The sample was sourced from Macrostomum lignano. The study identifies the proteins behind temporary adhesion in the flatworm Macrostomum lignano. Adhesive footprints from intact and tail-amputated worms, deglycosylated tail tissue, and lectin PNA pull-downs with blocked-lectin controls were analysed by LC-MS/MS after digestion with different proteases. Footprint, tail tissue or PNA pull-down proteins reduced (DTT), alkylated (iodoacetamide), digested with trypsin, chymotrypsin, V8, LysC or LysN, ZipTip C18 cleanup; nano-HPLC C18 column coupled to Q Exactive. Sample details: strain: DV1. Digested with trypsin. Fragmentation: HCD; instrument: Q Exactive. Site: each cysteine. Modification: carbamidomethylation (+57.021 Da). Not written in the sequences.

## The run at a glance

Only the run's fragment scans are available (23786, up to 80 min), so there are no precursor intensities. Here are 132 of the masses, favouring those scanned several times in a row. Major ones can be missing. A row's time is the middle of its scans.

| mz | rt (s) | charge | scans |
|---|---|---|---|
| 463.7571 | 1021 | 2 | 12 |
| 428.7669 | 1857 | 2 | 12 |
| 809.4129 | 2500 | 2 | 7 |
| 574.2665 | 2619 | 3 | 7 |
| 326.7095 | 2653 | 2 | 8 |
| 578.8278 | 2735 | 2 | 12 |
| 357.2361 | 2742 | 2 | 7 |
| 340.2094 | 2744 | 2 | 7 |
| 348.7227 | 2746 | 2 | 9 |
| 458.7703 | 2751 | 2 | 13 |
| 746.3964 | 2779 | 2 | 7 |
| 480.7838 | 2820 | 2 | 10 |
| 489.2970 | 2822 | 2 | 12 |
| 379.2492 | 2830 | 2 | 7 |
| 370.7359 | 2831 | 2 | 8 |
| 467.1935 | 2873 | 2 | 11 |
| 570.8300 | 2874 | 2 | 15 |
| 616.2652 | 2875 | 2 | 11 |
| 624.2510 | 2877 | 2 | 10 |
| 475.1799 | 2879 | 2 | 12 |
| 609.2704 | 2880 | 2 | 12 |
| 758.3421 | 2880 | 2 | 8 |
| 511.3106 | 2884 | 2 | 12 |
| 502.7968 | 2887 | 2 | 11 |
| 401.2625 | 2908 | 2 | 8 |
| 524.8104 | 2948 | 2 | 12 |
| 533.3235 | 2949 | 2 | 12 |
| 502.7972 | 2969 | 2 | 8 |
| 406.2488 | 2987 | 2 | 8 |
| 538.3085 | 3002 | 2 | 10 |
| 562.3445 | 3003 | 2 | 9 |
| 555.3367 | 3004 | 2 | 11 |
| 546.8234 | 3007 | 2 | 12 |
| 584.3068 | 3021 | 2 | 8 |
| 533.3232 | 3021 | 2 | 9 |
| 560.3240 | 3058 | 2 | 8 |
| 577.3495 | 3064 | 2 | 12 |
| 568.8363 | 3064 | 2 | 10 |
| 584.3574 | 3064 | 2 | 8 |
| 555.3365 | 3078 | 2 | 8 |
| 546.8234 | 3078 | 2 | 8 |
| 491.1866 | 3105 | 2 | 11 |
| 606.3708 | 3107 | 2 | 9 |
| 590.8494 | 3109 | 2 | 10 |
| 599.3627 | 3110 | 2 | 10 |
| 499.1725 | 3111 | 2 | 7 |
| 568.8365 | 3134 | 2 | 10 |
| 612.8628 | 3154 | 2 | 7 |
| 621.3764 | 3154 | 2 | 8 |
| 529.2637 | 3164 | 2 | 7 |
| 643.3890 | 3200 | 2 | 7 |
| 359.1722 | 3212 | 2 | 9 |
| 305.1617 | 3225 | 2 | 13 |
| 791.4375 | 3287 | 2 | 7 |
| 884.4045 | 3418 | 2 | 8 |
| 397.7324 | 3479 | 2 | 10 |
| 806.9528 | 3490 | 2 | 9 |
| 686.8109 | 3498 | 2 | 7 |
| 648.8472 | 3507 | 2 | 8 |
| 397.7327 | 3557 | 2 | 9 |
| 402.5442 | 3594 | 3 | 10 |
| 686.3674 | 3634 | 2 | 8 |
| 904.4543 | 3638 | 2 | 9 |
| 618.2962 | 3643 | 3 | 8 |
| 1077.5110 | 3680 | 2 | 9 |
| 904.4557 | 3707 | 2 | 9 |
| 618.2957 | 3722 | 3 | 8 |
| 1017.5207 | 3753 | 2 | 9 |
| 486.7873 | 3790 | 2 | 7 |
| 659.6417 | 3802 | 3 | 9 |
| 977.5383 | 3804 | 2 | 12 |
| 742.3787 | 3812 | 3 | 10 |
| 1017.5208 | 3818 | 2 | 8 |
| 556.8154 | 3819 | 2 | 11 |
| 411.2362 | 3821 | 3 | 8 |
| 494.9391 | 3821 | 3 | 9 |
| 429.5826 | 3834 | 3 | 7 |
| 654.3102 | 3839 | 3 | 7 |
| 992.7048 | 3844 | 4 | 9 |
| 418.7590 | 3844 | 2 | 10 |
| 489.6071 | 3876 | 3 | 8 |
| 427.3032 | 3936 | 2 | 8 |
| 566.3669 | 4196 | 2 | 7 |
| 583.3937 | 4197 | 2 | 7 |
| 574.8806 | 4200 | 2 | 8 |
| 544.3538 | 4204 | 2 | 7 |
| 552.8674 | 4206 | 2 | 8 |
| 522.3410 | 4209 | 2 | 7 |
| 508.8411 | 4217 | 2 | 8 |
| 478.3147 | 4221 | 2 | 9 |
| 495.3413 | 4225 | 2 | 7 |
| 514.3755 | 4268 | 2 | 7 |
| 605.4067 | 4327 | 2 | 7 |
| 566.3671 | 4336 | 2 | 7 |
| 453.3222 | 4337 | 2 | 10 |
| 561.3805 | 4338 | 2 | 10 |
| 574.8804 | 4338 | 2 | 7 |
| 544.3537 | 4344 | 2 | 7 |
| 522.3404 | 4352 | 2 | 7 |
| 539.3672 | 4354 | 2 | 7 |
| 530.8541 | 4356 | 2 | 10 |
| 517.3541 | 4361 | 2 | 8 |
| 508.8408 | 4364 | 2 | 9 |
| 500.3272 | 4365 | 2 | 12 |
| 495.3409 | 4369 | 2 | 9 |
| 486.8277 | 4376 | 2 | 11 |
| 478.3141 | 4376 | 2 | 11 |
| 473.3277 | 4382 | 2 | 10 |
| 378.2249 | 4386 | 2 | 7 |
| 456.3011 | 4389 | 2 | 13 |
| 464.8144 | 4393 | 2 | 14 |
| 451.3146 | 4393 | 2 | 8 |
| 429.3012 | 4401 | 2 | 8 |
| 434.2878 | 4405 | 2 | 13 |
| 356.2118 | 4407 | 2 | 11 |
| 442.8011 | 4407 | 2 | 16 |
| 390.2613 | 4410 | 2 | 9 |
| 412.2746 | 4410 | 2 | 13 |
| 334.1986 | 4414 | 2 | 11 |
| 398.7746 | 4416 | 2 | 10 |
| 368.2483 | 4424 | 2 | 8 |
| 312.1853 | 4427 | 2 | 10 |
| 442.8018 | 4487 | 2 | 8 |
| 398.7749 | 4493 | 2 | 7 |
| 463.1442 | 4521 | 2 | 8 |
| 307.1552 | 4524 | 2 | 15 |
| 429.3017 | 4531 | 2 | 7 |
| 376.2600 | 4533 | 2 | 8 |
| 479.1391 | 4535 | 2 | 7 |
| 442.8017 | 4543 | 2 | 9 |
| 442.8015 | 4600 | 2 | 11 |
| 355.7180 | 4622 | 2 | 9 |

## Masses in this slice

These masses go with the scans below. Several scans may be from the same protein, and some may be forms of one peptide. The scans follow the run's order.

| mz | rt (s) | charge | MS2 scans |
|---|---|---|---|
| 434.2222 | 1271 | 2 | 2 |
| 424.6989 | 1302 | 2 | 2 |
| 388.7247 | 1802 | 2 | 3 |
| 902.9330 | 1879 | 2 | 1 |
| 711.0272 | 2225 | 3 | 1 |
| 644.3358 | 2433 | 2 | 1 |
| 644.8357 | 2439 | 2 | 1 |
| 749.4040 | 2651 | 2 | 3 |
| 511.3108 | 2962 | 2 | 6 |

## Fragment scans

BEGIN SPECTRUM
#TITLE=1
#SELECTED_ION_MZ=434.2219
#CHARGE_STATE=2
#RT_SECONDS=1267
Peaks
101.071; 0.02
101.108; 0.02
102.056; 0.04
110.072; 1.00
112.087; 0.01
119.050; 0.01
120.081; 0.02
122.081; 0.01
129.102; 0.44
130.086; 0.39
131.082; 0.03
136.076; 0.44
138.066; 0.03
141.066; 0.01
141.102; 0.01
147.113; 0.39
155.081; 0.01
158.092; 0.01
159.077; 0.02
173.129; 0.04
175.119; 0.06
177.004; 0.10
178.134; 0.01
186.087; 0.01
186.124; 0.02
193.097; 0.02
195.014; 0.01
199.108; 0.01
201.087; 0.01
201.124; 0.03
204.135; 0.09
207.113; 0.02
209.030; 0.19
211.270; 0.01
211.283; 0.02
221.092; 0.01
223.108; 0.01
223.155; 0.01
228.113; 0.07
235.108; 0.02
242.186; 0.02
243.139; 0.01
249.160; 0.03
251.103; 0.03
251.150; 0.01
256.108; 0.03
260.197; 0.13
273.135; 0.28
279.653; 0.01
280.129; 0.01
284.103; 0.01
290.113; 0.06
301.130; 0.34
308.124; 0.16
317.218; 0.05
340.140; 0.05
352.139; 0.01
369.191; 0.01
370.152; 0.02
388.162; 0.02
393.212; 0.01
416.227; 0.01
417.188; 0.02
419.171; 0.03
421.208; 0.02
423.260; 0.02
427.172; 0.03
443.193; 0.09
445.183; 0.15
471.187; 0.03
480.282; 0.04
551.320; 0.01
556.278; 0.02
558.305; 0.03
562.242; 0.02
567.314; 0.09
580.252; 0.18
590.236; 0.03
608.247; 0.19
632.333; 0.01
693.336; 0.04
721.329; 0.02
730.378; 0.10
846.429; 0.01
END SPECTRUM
Marked peaks: 147.113 (y1), 260.197 (y2), 423.260 (y3), 480.282 (y4), 567.314 (y5), 730.378 (y6), 301.130 (b2), 388.162 (b3), 445.183 (b4), 608.247 (b5), 721.329 (b6), 129.102 (y1-18), 130.086 (y1-17), 242.186 (y2-18), 370.152 (b3-18), 427.172 (b4-18), 590.236 (b5-18), 273.135 (a2), 417.188 (a4), 580.252 (a5), 693.336 (a6), 193.097 (int. GY-28), 221.092 (int. GY), 223.108 (int. YS-28), 251.103 (int. YS), 290.113 (int. YSG-18), 308.124 (int. YSG), 421.208 (int. SGYL), 471.187 (int. YSGY), 101.108 (immonium K), 110.072 (immonium H), 136.076 (immonium Y)
Top candidate: HYSGYLK
How sure: 0.99

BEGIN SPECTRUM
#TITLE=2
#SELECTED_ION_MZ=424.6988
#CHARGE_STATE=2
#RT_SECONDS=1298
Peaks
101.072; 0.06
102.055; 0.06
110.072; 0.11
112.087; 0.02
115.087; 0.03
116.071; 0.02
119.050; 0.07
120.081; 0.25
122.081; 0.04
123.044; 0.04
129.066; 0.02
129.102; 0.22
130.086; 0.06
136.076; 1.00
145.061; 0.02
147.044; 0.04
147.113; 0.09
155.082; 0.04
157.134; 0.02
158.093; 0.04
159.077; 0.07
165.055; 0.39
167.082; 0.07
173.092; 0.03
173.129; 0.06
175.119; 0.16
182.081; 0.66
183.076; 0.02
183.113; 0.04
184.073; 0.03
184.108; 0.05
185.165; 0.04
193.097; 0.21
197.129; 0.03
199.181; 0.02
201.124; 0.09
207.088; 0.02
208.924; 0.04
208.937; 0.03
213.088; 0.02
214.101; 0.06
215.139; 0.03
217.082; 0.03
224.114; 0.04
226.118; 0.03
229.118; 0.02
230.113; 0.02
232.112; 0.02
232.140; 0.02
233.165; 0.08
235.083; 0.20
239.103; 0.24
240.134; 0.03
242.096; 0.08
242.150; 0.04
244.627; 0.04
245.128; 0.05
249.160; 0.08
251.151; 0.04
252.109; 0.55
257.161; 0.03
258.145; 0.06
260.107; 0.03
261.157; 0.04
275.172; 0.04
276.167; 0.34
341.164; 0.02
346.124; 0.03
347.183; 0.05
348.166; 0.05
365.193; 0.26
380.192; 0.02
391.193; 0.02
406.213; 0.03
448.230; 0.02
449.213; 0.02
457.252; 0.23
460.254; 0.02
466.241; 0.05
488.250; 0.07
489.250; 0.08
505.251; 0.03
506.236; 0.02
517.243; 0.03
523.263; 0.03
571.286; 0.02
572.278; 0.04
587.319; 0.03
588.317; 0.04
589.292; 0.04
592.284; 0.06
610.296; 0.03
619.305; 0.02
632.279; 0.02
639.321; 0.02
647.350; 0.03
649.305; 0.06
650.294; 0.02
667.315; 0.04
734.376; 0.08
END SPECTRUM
Marked peaks: 182.081 (y1), 239.103 (y2), 252.109 (b2), 365.193 (b3), 466.241 (b4), 523.263 (b5), 610.296 (b6), 667.315 (b7), 235.083 (b2-17), 347.183 (b3-18), 348.166 (b3-17), 448.230 (b4-18), 449.213 (b4-17), 505.251 (b5-18), 506.236 (b5-17), 592.284 (b6-18), 649.305 (b7-18), 650.294 (b7-17), 224.114 (a2), 639.321 (a7), 145.061 (int. GS), 159.077 (int. TG), 197.129 (int. LT-18), 215.139 (int. LT), 251.151 (int. HL), 110.072 (immonium H), 136.076 (immonium Y)
Top candidate: NHLTGSGY
How sure: 0.99

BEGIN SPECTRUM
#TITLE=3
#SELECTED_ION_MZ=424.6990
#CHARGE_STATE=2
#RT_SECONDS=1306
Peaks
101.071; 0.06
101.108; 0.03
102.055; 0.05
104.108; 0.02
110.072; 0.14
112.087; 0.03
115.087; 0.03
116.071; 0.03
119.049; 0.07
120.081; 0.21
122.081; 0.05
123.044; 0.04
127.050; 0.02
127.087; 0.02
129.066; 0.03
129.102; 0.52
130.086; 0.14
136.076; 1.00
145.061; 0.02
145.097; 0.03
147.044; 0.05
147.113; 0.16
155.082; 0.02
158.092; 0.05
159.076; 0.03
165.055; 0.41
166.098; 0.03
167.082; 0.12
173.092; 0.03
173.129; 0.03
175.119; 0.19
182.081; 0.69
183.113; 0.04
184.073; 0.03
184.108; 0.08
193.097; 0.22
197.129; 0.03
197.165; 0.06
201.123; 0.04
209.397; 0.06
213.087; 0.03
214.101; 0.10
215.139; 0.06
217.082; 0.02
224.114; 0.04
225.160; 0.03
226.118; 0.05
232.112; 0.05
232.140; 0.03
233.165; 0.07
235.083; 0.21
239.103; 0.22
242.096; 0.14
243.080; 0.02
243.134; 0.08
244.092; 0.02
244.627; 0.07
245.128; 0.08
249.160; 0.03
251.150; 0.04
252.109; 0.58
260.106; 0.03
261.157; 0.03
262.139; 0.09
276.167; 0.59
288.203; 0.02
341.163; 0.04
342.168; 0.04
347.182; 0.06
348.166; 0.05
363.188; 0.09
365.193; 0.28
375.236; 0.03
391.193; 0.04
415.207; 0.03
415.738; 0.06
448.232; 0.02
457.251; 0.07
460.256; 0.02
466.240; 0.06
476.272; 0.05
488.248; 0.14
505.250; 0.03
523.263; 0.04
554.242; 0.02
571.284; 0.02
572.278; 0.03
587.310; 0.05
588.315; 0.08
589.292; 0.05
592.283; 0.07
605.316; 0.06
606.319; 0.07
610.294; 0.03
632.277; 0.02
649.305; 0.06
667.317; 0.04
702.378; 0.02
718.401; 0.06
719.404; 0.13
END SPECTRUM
The same precursor as scan 2 and at about the same time. The peaks in common include that scan's b2, b3, b4, b5, b6, b7, y1 and y2.
Marked peaks: 182.081 (y1), 239.103 (y2), 252.109 (b2), 365.193 (b3), 466.240 (b4), 523.263 (b5), 610.294 (b6), 667.317 (b7), 235.083 (b2-17), 347.182 (b3-18), 348.166 (b3-17), 448.232 (b4-18), 505.250 (b5-18), 592.283 (b6-18), 649.305 (b7-18), 224.114 (a2), 110.072 (immonium H), 136.076 (immonium Y)
Top candidate: NHLTGSGY
How sure: 0.99

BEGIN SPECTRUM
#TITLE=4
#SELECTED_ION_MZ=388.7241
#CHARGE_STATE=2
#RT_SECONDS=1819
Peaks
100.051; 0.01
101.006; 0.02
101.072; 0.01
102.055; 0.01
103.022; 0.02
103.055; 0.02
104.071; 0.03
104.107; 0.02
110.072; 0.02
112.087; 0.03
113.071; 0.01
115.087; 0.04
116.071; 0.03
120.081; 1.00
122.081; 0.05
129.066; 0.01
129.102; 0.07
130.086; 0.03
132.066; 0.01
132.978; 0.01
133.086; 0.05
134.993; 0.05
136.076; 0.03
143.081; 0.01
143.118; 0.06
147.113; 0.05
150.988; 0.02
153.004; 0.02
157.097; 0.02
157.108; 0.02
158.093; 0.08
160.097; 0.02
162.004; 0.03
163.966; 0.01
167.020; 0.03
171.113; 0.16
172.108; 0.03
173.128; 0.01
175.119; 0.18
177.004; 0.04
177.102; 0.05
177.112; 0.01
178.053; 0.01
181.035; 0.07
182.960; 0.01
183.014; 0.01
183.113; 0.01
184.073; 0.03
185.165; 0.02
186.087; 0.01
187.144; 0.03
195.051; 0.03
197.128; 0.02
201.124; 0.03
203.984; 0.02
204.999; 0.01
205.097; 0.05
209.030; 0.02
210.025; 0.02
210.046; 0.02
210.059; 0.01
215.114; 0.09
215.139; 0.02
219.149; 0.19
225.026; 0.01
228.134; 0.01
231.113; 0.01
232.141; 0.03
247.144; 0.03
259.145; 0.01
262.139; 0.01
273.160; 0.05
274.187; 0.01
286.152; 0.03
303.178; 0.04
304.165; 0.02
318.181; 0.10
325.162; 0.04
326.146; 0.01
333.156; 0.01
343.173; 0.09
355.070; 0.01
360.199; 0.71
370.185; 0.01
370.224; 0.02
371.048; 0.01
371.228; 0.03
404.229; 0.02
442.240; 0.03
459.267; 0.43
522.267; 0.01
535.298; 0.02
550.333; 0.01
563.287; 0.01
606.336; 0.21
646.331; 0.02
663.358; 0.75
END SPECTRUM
Marked peaks: 175.119 (y1), 232.141 (y2), 303.178 (y3), 360.199 (y4), 459.267 (y5), 606.336 (y6), 663.358 (y7), 171.113 (b2), 318.181 (b3), 157.108 (y1-18), 158.093 (y1-17), 215.114 (y2-17), 286.152 (y3-17), 343.173 (y4-17), 442.240 (y5-17), 646.331 (y7-17), 143.118 (a2), 101.072 (int. GA-28), 129.066 (int. GA), 129.102 (int. VG-28), 157.097 (int. VG), 177.102 (int. GF-28), 186.087 (int. GAG), 205.097 (int. GF), 219.149 (int. FV-28), 228.134 (int. VGA), 247.144 (int. FV), 304.165 (int. GFV), 112.087 (immonium R-17), 120.081 (immonium F)
Top candidate: IGFVGAGR
How sure: 0.99

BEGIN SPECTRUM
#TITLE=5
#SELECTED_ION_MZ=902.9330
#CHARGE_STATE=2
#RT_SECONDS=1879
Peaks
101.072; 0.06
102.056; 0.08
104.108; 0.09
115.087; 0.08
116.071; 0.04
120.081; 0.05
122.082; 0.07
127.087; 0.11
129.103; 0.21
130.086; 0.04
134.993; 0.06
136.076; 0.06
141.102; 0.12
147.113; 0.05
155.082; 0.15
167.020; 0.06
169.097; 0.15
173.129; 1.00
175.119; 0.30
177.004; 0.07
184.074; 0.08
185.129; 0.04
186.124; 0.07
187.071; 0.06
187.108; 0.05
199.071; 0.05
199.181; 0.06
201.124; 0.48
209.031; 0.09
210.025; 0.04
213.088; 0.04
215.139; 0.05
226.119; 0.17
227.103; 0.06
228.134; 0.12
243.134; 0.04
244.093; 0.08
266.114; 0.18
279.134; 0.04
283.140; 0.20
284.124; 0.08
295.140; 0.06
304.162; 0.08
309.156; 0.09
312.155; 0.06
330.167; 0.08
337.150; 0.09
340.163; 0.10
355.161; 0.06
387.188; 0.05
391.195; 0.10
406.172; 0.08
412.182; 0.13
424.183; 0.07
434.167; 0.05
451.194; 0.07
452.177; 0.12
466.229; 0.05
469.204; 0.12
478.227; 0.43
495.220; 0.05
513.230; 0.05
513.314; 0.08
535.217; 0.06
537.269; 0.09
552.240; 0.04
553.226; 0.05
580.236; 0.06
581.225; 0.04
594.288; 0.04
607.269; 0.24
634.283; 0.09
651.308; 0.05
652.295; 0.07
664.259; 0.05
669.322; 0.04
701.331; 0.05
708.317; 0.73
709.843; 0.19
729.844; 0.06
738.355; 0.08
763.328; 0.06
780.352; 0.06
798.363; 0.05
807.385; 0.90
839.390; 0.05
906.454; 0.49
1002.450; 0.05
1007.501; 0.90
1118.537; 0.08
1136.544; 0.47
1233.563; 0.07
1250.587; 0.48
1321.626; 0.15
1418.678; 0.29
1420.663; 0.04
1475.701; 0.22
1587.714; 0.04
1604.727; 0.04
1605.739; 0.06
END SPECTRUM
Marked peaks: 175.119 (y1), 304.162 (y2), 391.195 (y3), 478.227 (y4), 607.269 (y5), 708.317 (y6), 807.385 (y7), 906.454 (y8), 1007.501 (y9), 1136.544 (y10), 1250.587 (y11), 1321.626 (y12), 1418.678 (y13), 709.843 (y13^2+), 1475.701 (y14), 738.355 (y14^2+), 201.124 (b2), 330.167 (b3), 387.188 (b4), 669.322 (b7), 798.363 (b8), 1118.537 (y10-18), 1233.563 (y11-17), 701.331 (y13-17^2+), 729.844 (y14-17^2+), 1587.714 (y15-17), 312.155 (b3-18), 466.229 (b5-18), 537.269 (b6-18), 651.308 (b7-18), 652.295 (b7-17), 780.352 (b8-18), 173.129 (a2), 127.087 (int. GP-28), 141.102 (int. PA-28), 155.082 (int. GP), 169.097 (int. PA), 187.071 (int. EG), 215.139 (int. LE-28), 226.119 (int. GPA), 243.134 (int. LE), 244.093 (int. NE), 266.114 (int. EGP-18), 283.140 (int. PAN), 284.124 (int. EGP), 340.163 (int. GPAN), 355.161 (int. EGPA), 412.182 (int. PANE), 513.230 (int. PANET), 102.056 (immonium E)
Top candidate: SLEGPANETVVTESSER
How sure: 0.99

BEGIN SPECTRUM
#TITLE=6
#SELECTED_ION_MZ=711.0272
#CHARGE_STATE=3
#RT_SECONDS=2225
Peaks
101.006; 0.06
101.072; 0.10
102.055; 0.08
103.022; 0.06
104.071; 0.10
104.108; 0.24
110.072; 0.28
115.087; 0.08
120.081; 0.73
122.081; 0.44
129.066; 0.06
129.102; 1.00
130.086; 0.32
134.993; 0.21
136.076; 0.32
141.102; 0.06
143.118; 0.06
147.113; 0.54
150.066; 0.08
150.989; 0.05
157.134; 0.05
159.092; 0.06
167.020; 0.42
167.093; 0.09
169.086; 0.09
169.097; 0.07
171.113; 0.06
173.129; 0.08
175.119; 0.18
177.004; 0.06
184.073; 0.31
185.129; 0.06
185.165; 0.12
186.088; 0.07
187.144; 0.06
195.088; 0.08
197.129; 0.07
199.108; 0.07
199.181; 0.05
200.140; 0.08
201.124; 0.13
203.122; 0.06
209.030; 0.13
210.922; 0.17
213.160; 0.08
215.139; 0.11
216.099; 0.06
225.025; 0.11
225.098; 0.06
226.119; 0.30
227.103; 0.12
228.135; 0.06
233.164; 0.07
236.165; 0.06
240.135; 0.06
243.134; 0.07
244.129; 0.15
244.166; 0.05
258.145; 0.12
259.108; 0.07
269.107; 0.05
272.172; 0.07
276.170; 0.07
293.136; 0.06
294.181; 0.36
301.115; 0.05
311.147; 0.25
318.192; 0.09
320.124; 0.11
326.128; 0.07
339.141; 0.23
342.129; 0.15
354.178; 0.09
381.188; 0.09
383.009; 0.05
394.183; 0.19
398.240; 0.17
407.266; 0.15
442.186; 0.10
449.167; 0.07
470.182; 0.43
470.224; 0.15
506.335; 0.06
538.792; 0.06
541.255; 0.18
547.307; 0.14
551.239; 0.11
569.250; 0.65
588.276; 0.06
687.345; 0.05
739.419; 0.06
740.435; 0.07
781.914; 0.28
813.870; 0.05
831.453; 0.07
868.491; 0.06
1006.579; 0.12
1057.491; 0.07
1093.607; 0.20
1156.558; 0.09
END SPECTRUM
Marked peaks: 147.113 (y1), 294.181 (y2), 407.266 (y3), 506.335 (y4), 740.435 (y6), 868.491 (y7), 1093.607 (y9), 547.307 (y9^2+), 781.914 (y13^2+), 831.453 (y14^2+), 339.141 (b4), 470.182 (b5), 569.250 (b6), 129.102 (y1-18), 130.086 (y1-17), 276.170 (y2-18), 538.792 (y9-17^2+), 184.073 (b3-18), 551.239 (b6-18), 311.147 (a4), 442.186 (a5), 541.255 (a6), 326.128 (int. GHM), 342.129 (int. PED), 354.178 (int. PQQ), 470.224 (int. PEDK), 588.276 (int. PQQAY), 687.345 (int. PQQAYV), 101.072 (immonium Q), 102.055 (immonium E), 110.072 (immonium H), 120.081 (immonium F), 136.076 (immonium Y)
Top candidate: GSGHMVPEDKPQQAYVLFK
How sure: 0.99

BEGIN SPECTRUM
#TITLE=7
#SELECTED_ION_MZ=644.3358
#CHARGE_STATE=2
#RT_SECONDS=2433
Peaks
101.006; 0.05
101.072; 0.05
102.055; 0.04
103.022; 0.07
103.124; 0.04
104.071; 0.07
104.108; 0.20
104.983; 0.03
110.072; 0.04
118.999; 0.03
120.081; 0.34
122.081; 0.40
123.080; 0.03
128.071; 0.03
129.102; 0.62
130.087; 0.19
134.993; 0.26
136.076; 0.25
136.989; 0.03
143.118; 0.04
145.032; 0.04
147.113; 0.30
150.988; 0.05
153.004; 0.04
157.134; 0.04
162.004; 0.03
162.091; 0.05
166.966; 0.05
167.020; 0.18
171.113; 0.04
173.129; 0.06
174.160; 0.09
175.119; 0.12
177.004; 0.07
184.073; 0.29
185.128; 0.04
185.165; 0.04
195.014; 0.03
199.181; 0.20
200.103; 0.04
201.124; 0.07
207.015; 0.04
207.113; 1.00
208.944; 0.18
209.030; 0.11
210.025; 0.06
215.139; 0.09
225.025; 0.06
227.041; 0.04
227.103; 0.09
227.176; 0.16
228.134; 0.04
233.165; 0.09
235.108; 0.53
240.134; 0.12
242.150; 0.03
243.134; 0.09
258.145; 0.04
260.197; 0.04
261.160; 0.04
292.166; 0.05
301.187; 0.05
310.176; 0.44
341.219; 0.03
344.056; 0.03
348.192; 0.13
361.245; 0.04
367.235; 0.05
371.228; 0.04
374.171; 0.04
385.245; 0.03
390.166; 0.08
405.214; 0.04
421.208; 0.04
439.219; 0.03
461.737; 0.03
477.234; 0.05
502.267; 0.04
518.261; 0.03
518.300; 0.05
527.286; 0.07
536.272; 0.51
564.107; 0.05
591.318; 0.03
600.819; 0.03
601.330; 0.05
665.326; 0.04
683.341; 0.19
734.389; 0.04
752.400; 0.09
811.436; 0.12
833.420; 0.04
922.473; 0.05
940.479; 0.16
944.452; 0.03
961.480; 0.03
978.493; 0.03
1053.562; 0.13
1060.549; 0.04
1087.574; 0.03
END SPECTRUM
Marked peaks: 147.113 (y1), 310.176 (y2), 439.219 (y3), 536.272 (y4), 683.341 (y5), 811.436 (y6), 940.479 (y7), 1053.562 (y8), 527.286 (y8^2+), 600.819 (y9^2+), 235.108 (b2), 348.192 (b3), 477.234 (b4), 752.400 (b6), 978.493 (b8), 129.102 (y1-18), 130.087 (y1-17), 292.166 (y2-18), 421.208 (y3-18), 518.261 (y4-18), 665.326 (y5-18), 922.473 (y7-18), 461.737 (y7-18^2+), 734.389 (b6-18), 207.113 (a2), 215.139 (int. LE-28), 227.103 (int. PE), 233.165 (int. FL-28), 240.134 (int. EK-18), 243.134 (int. LE), 258.145 (int. EK), 261.160 (int. FL), 371.228 (int. LEK), 374.171 (int. FPE), 390.166 (int. PEY), 405.214 (int. EKF), 502.267 (int. EKFP), 518.300 (int. FLEK), 102.055 (immonium E), 120.081 (immonium F), 136.076 (immonium Y)
Top candidate: SFLEKFPEYK
How sure: 0.99

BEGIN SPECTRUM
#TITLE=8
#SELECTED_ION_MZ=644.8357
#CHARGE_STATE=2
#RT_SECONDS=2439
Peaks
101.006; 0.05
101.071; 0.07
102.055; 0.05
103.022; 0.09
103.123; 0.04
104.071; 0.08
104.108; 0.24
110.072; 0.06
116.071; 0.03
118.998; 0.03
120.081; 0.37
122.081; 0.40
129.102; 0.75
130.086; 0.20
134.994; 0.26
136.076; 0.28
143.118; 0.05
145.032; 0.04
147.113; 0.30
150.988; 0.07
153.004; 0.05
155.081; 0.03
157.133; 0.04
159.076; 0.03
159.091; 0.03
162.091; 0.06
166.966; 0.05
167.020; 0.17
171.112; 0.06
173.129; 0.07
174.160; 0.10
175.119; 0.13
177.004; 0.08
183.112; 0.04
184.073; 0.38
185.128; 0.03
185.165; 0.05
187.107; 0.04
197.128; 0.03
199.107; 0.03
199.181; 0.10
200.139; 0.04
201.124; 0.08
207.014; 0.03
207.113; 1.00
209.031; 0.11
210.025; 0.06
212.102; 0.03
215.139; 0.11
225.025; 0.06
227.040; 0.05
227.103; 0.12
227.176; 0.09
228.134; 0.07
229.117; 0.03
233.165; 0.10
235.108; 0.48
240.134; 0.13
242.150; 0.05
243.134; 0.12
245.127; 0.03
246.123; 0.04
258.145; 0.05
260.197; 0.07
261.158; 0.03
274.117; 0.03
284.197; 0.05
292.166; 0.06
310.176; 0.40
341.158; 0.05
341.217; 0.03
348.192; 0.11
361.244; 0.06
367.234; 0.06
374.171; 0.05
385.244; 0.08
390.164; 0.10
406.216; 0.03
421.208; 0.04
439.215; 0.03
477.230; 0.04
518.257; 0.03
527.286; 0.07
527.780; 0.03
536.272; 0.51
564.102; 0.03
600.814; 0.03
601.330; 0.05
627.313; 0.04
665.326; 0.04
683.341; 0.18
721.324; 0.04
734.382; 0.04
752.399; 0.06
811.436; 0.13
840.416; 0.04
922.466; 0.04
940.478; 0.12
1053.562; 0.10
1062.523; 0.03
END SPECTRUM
Marked peaks: 147.113 (y1), 310.176 (y2), 439.215 (y3), 536.272 (y4), 683.341 (y5), 811.436 (y6), 940.478 (y7), 1053.562 (y8), 527.286 (y8^2+), 600.814 (y9^2+), 235.108 (b2), 348.192 (b3), 477.230 (b4), 752.399 (b6), 129.102 (y1-18), 130.086 (y1-17), 292.166 (y2-18), 421.208 (y3-18), 518.257 (y4-18), 665.326 (y5-18), 922.466 (y7-18), 734.382 (b6-18), 207.113 (a2), 199.107 (int. PE-28), 215.139 (int. LE-28), 227.103 (int. PE), 233.165 (int. FL-28), 240.134 (int. EK-18), 243.134 (int. LE), 245.127 (int. FP), 258.145 (int. EK), 261.158 (int. FL), 374.171 (int. FPE), 390.164 (int. PEY), 102.055 (immonium E), 120.081 (immonium F), 136.076 (immonium Y)
Top candidate: SFLEKFPEYK picked at isotope +1
How sure: 0.99

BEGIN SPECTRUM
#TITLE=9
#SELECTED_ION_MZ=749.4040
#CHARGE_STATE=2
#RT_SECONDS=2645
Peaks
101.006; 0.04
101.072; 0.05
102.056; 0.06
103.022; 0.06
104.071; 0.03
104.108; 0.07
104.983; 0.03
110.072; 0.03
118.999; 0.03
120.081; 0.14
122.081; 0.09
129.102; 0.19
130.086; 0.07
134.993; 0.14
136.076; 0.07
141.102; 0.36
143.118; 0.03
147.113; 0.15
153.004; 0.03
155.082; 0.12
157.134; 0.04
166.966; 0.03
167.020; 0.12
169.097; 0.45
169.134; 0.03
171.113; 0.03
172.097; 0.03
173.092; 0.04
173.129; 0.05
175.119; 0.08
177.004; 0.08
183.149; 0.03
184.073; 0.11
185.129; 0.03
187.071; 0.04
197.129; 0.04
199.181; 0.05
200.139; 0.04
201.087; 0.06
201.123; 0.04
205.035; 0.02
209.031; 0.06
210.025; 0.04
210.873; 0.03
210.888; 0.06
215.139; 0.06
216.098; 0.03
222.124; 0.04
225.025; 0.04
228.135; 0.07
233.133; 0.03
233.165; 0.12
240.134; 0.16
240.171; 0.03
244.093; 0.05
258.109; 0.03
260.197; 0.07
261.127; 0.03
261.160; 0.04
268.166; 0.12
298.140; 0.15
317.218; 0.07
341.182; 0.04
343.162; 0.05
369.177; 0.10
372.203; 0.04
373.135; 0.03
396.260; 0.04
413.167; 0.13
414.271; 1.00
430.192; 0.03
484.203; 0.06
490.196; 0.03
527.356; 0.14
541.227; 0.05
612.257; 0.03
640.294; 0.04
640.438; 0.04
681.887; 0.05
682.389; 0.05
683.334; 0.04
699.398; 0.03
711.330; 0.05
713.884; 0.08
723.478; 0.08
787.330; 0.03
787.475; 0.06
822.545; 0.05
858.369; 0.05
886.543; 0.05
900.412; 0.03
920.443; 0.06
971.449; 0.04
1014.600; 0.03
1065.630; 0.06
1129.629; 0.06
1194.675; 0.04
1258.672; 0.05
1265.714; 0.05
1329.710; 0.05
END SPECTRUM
Marked peaks: 147.113 (y1), 260.197 (y2), 317.218 (y3), 414.271 (y4), 527.356 (y5), 640.438 (y6), 787.475 (y7), 886.543 (y8), 1014.600 (y9), 1129.629 (y10), 1258.672 (y11), 1329.710 (y12), 713.884 (y13^2+), 169.097 (b2), 240.134 (b3), 369.177 (b4), 484.203 (b5), 612.257 (b6), 711.330 (b7), 858.369 (b8), 971.449 (b9), 129.102 (y1-18), 130.086 (y1-17), 396.260 (y4-18), 723.478 (y7-64), 822.545 (y8-64), 1065.630 (y10-64), 1194.675 (y11-64), 1265.714 (y12-64), 681.887 (y13-64^2+), 222.124 (b3-18), 141.102 (a2), 341.182 (a4), 683.334 (a7), 143.118 (int. GL-28), 155.082 (int. PG), 171.113 (int. GL), 173.092 (int. AE-28), 200.139 (int. QV-28), 201.087 (int. AE), 216.098 (int. DQ-28), 228.135 (int. QV), 233.133 (int. M[Oxidation]I-28), 244.093 (int. DQ), 261.127 (int. M[Oxidation]I), 268.166 (int. LPG), 298.140 (int. PAE), 343.162 (int. DQV), 373.135 (int. EDQ), 413.167 (int. PAED), 490.196 (int. DQVM[Oxidation]), 541.227 (int. PAEDQ), 640.294 (int. PAEDQV), 101.072 (immonium Q), 102.056 (immonium E), 682.389 (y13-64^2+ iso1)
Top candidate: APAEDQVM[Oxidation]ILPGLK
How sure: 0.99

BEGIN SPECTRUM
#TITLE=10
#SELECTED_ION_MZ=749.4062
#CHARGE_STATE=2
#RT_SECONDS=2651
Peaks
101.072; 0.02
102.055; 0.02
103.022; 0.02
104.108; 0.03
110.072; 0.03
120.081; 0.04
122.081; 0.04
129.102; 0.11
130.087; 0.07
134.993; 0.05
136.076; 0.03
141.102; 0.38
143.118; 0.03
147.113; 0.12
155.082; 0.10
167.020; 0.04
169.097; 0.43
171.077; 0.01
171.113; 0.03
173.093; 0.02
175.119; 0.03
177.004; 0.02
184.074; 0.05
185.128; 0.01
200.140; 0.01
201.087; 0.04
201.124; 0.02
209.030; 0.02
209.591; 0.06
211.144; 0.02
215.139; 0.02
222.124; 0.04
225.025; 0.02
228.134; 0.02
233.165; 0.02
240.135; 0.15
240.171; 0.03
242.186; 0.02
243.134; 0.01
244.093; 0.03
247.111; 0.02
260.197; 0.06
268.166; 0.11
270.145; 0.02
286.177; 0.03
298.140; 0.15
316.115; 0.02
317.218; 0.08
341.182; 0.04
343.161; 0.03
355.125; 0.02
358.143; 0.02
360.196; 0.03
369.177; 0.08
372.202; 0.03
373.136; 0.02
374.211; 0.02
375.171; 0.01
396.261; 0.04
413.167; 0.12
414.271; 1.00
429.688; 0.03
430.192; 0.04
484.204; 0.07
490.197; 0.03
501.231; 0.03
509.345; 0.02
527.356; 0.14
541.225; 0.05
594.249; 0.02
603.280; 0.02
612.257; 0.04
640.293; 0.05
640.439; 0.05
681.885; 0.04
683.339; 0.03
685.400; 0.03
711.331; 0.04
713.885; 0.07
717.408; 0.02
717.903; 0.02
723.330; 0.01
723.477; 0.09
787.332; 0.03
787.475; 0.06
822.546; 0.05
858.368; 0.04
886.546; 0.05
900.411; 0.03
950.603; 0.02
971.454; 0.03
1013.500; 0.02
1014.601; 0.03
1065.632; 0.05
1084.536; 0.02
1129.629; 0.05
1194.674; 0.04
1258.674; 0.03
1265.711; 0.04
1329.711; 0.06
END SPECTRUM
The same precursor as scan 9 and at about the same time. Recurring here: scan 9's y6, y7, y8, y9, y10, y11, y12 and y13^2+.
Marked peaks: 147.113 (y1), 260.197 (y2), 317.218 (y3), 414.271 (y4), 527.356 (y5), 640.439 (y6), 787.475 (y7), 886.546 (y8), 1014.601 (y9), 1129.629 (y10), 1258.674 (y11), 1329.711 (y12), 713.885 (y13^2+), 169.097 (b2), 240.135 (b3), 369.177 (b4), 484.204 (b5), 612.257 (b6), 711.331 (b7), 858.368 (b8), 971.454 (b9), 1084.536 (b10), 129.102 (y1-18), 130.087 (y1-17), 242.186 (y2-18), 396.261 (y4-18), 723.477 (y7-64), 822.546 (y8-64), 950.603 (y9-64), 1065.632 (y10-64), 1194.674 (y11-64), 1265.711 (y12-64), 681.885 (y13-64^2+), 222.124 (b3-18), 594.249 (b6-18), 141.102 (a2), 341.182 (a4), 683.339 (a7), 717.408 (precursor-64^2+), 143.118 (int. GL-28), 155.082 (int. PG), 171.113 (int. GL), 173.093 (int. AE-28), 200.140 (int. QV-28), 201.087 (int. AE), 211.144 (int. LP), 228.134 (int. QV), 244.093 (int. DQ), 247.111 (int. VM[Oxidation]), 268.166 (int. LPG), 298.140 (int. PAE), 316.115 (int. AED), 343.161 (int. DQV), 355.125 (int. EDQ-18), 360.196 (int. VM[Oxidation]I), 373.136 (int. EDQ), 374.211 (int. M[Oxidation]IL), 375.171 (int. QVM[Oxidation]), 413.167 (int. PAED), 490.197 (int. DQVM[Oxidation]), 541.225 (int. PAEDQ), 640.293 (int. PAEDQV), 101.072 (immonium Q), 102.055 (immonium E), 717.903 (precursor-64^2+ iso1)
Top candidate: APAEDQVM[Oxidation]ILPGLK
How sure: 0.99

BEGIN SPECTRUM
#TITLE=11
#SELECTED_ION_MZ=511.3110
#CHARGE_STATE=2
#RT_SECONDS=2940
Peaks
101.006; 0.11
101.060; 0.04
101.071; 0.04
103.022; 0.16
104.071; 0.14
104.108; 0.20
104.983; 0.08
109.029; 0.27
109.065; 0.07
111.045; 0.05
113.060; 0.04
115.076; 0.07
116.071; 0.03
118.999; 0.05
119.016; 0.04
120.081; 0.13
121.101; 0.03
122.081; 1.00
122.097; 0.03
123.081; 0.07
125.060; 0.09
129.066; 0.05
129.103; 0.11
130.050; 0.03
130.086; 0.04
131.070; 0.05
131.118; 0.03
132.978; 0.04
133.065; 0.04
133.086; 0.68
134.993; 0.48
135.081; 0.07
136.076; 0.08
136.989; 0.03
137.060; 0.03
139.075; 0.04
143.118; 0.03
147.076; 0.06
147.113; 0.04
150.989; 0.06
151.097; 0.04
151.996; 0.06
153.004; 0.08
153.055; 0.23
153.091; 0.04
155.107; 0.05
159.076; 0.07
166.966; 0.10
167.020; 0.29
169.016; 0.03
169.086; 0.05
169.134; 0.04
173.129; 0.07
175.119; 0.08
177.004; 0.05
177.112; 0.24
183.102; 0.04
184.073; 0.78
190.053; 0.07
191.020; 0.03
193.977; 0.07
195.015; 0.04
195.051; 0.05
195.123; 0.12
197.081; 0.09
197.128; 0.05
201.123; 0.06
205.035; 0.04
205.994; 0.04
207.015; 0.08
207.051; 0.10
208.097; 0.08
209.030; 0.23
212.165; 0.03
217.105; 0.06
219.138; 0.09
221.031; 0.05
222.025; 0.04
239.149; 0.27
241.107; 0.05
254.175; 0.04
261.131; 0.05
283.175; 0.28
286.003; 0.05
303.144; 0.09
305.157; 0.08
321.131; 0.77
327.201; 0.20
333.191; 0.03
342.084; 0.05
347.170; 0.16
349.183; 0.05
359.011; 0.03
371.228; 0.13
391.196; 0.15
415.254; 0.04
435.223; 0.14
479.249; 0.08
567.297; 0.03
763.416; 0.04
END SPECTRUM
Marked peaks: none made
Top candidate: no confident match

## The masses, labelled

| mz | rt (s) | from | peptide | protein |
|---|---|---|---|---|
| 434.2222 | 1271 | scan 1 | HYSGYLK | Carboxypeptidase (A0A1I8H396) |
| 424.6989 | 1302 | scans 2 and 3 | NHLTGSGY | Carboxypeptidase (A0A1I8H396) |
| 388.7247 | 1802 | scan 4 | IGFVGAGR | a variant or close relative of Pyrroline-5-carboxylate reductase (A0A1I8IG93) |
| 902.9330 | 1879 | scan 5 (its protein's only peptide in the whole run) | SLEGPANETVVTESSER | Serine-rich adhesin for platelets (A0A1I8HFG1) (rests on one peptide) |
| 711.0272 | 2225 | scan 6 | GSGHMVPEDKPQQAYVLFK | Carboxypeptidase (A0A1I8H396) |
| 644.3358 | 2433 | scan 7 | SFLEKFPEYK | Carboxypeptidase (A0A1I8H396) |
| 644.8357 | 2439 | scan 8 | SFLEKFPEYK picked at isotope +1 | Carboxypeptidase (A0A1I8H396) |
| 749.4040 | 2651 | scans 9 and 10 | APAEDQVM[Oxidation]ILPGLK | Carboxypeptidase (A0A1I8H396) |
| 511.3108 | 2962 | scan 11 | probably a PEG-type polymer or detergent, in a series with steps of C2H4O | - |

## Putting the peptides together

- Scans 1, 2, 3, 6, 7, 8, 9 and 10: 5 peptides of Carboxypeptidase (A0A1I8H396). These scans cover residues 24-37, 44-50, 154-163 and 482-508 of its 508 residues.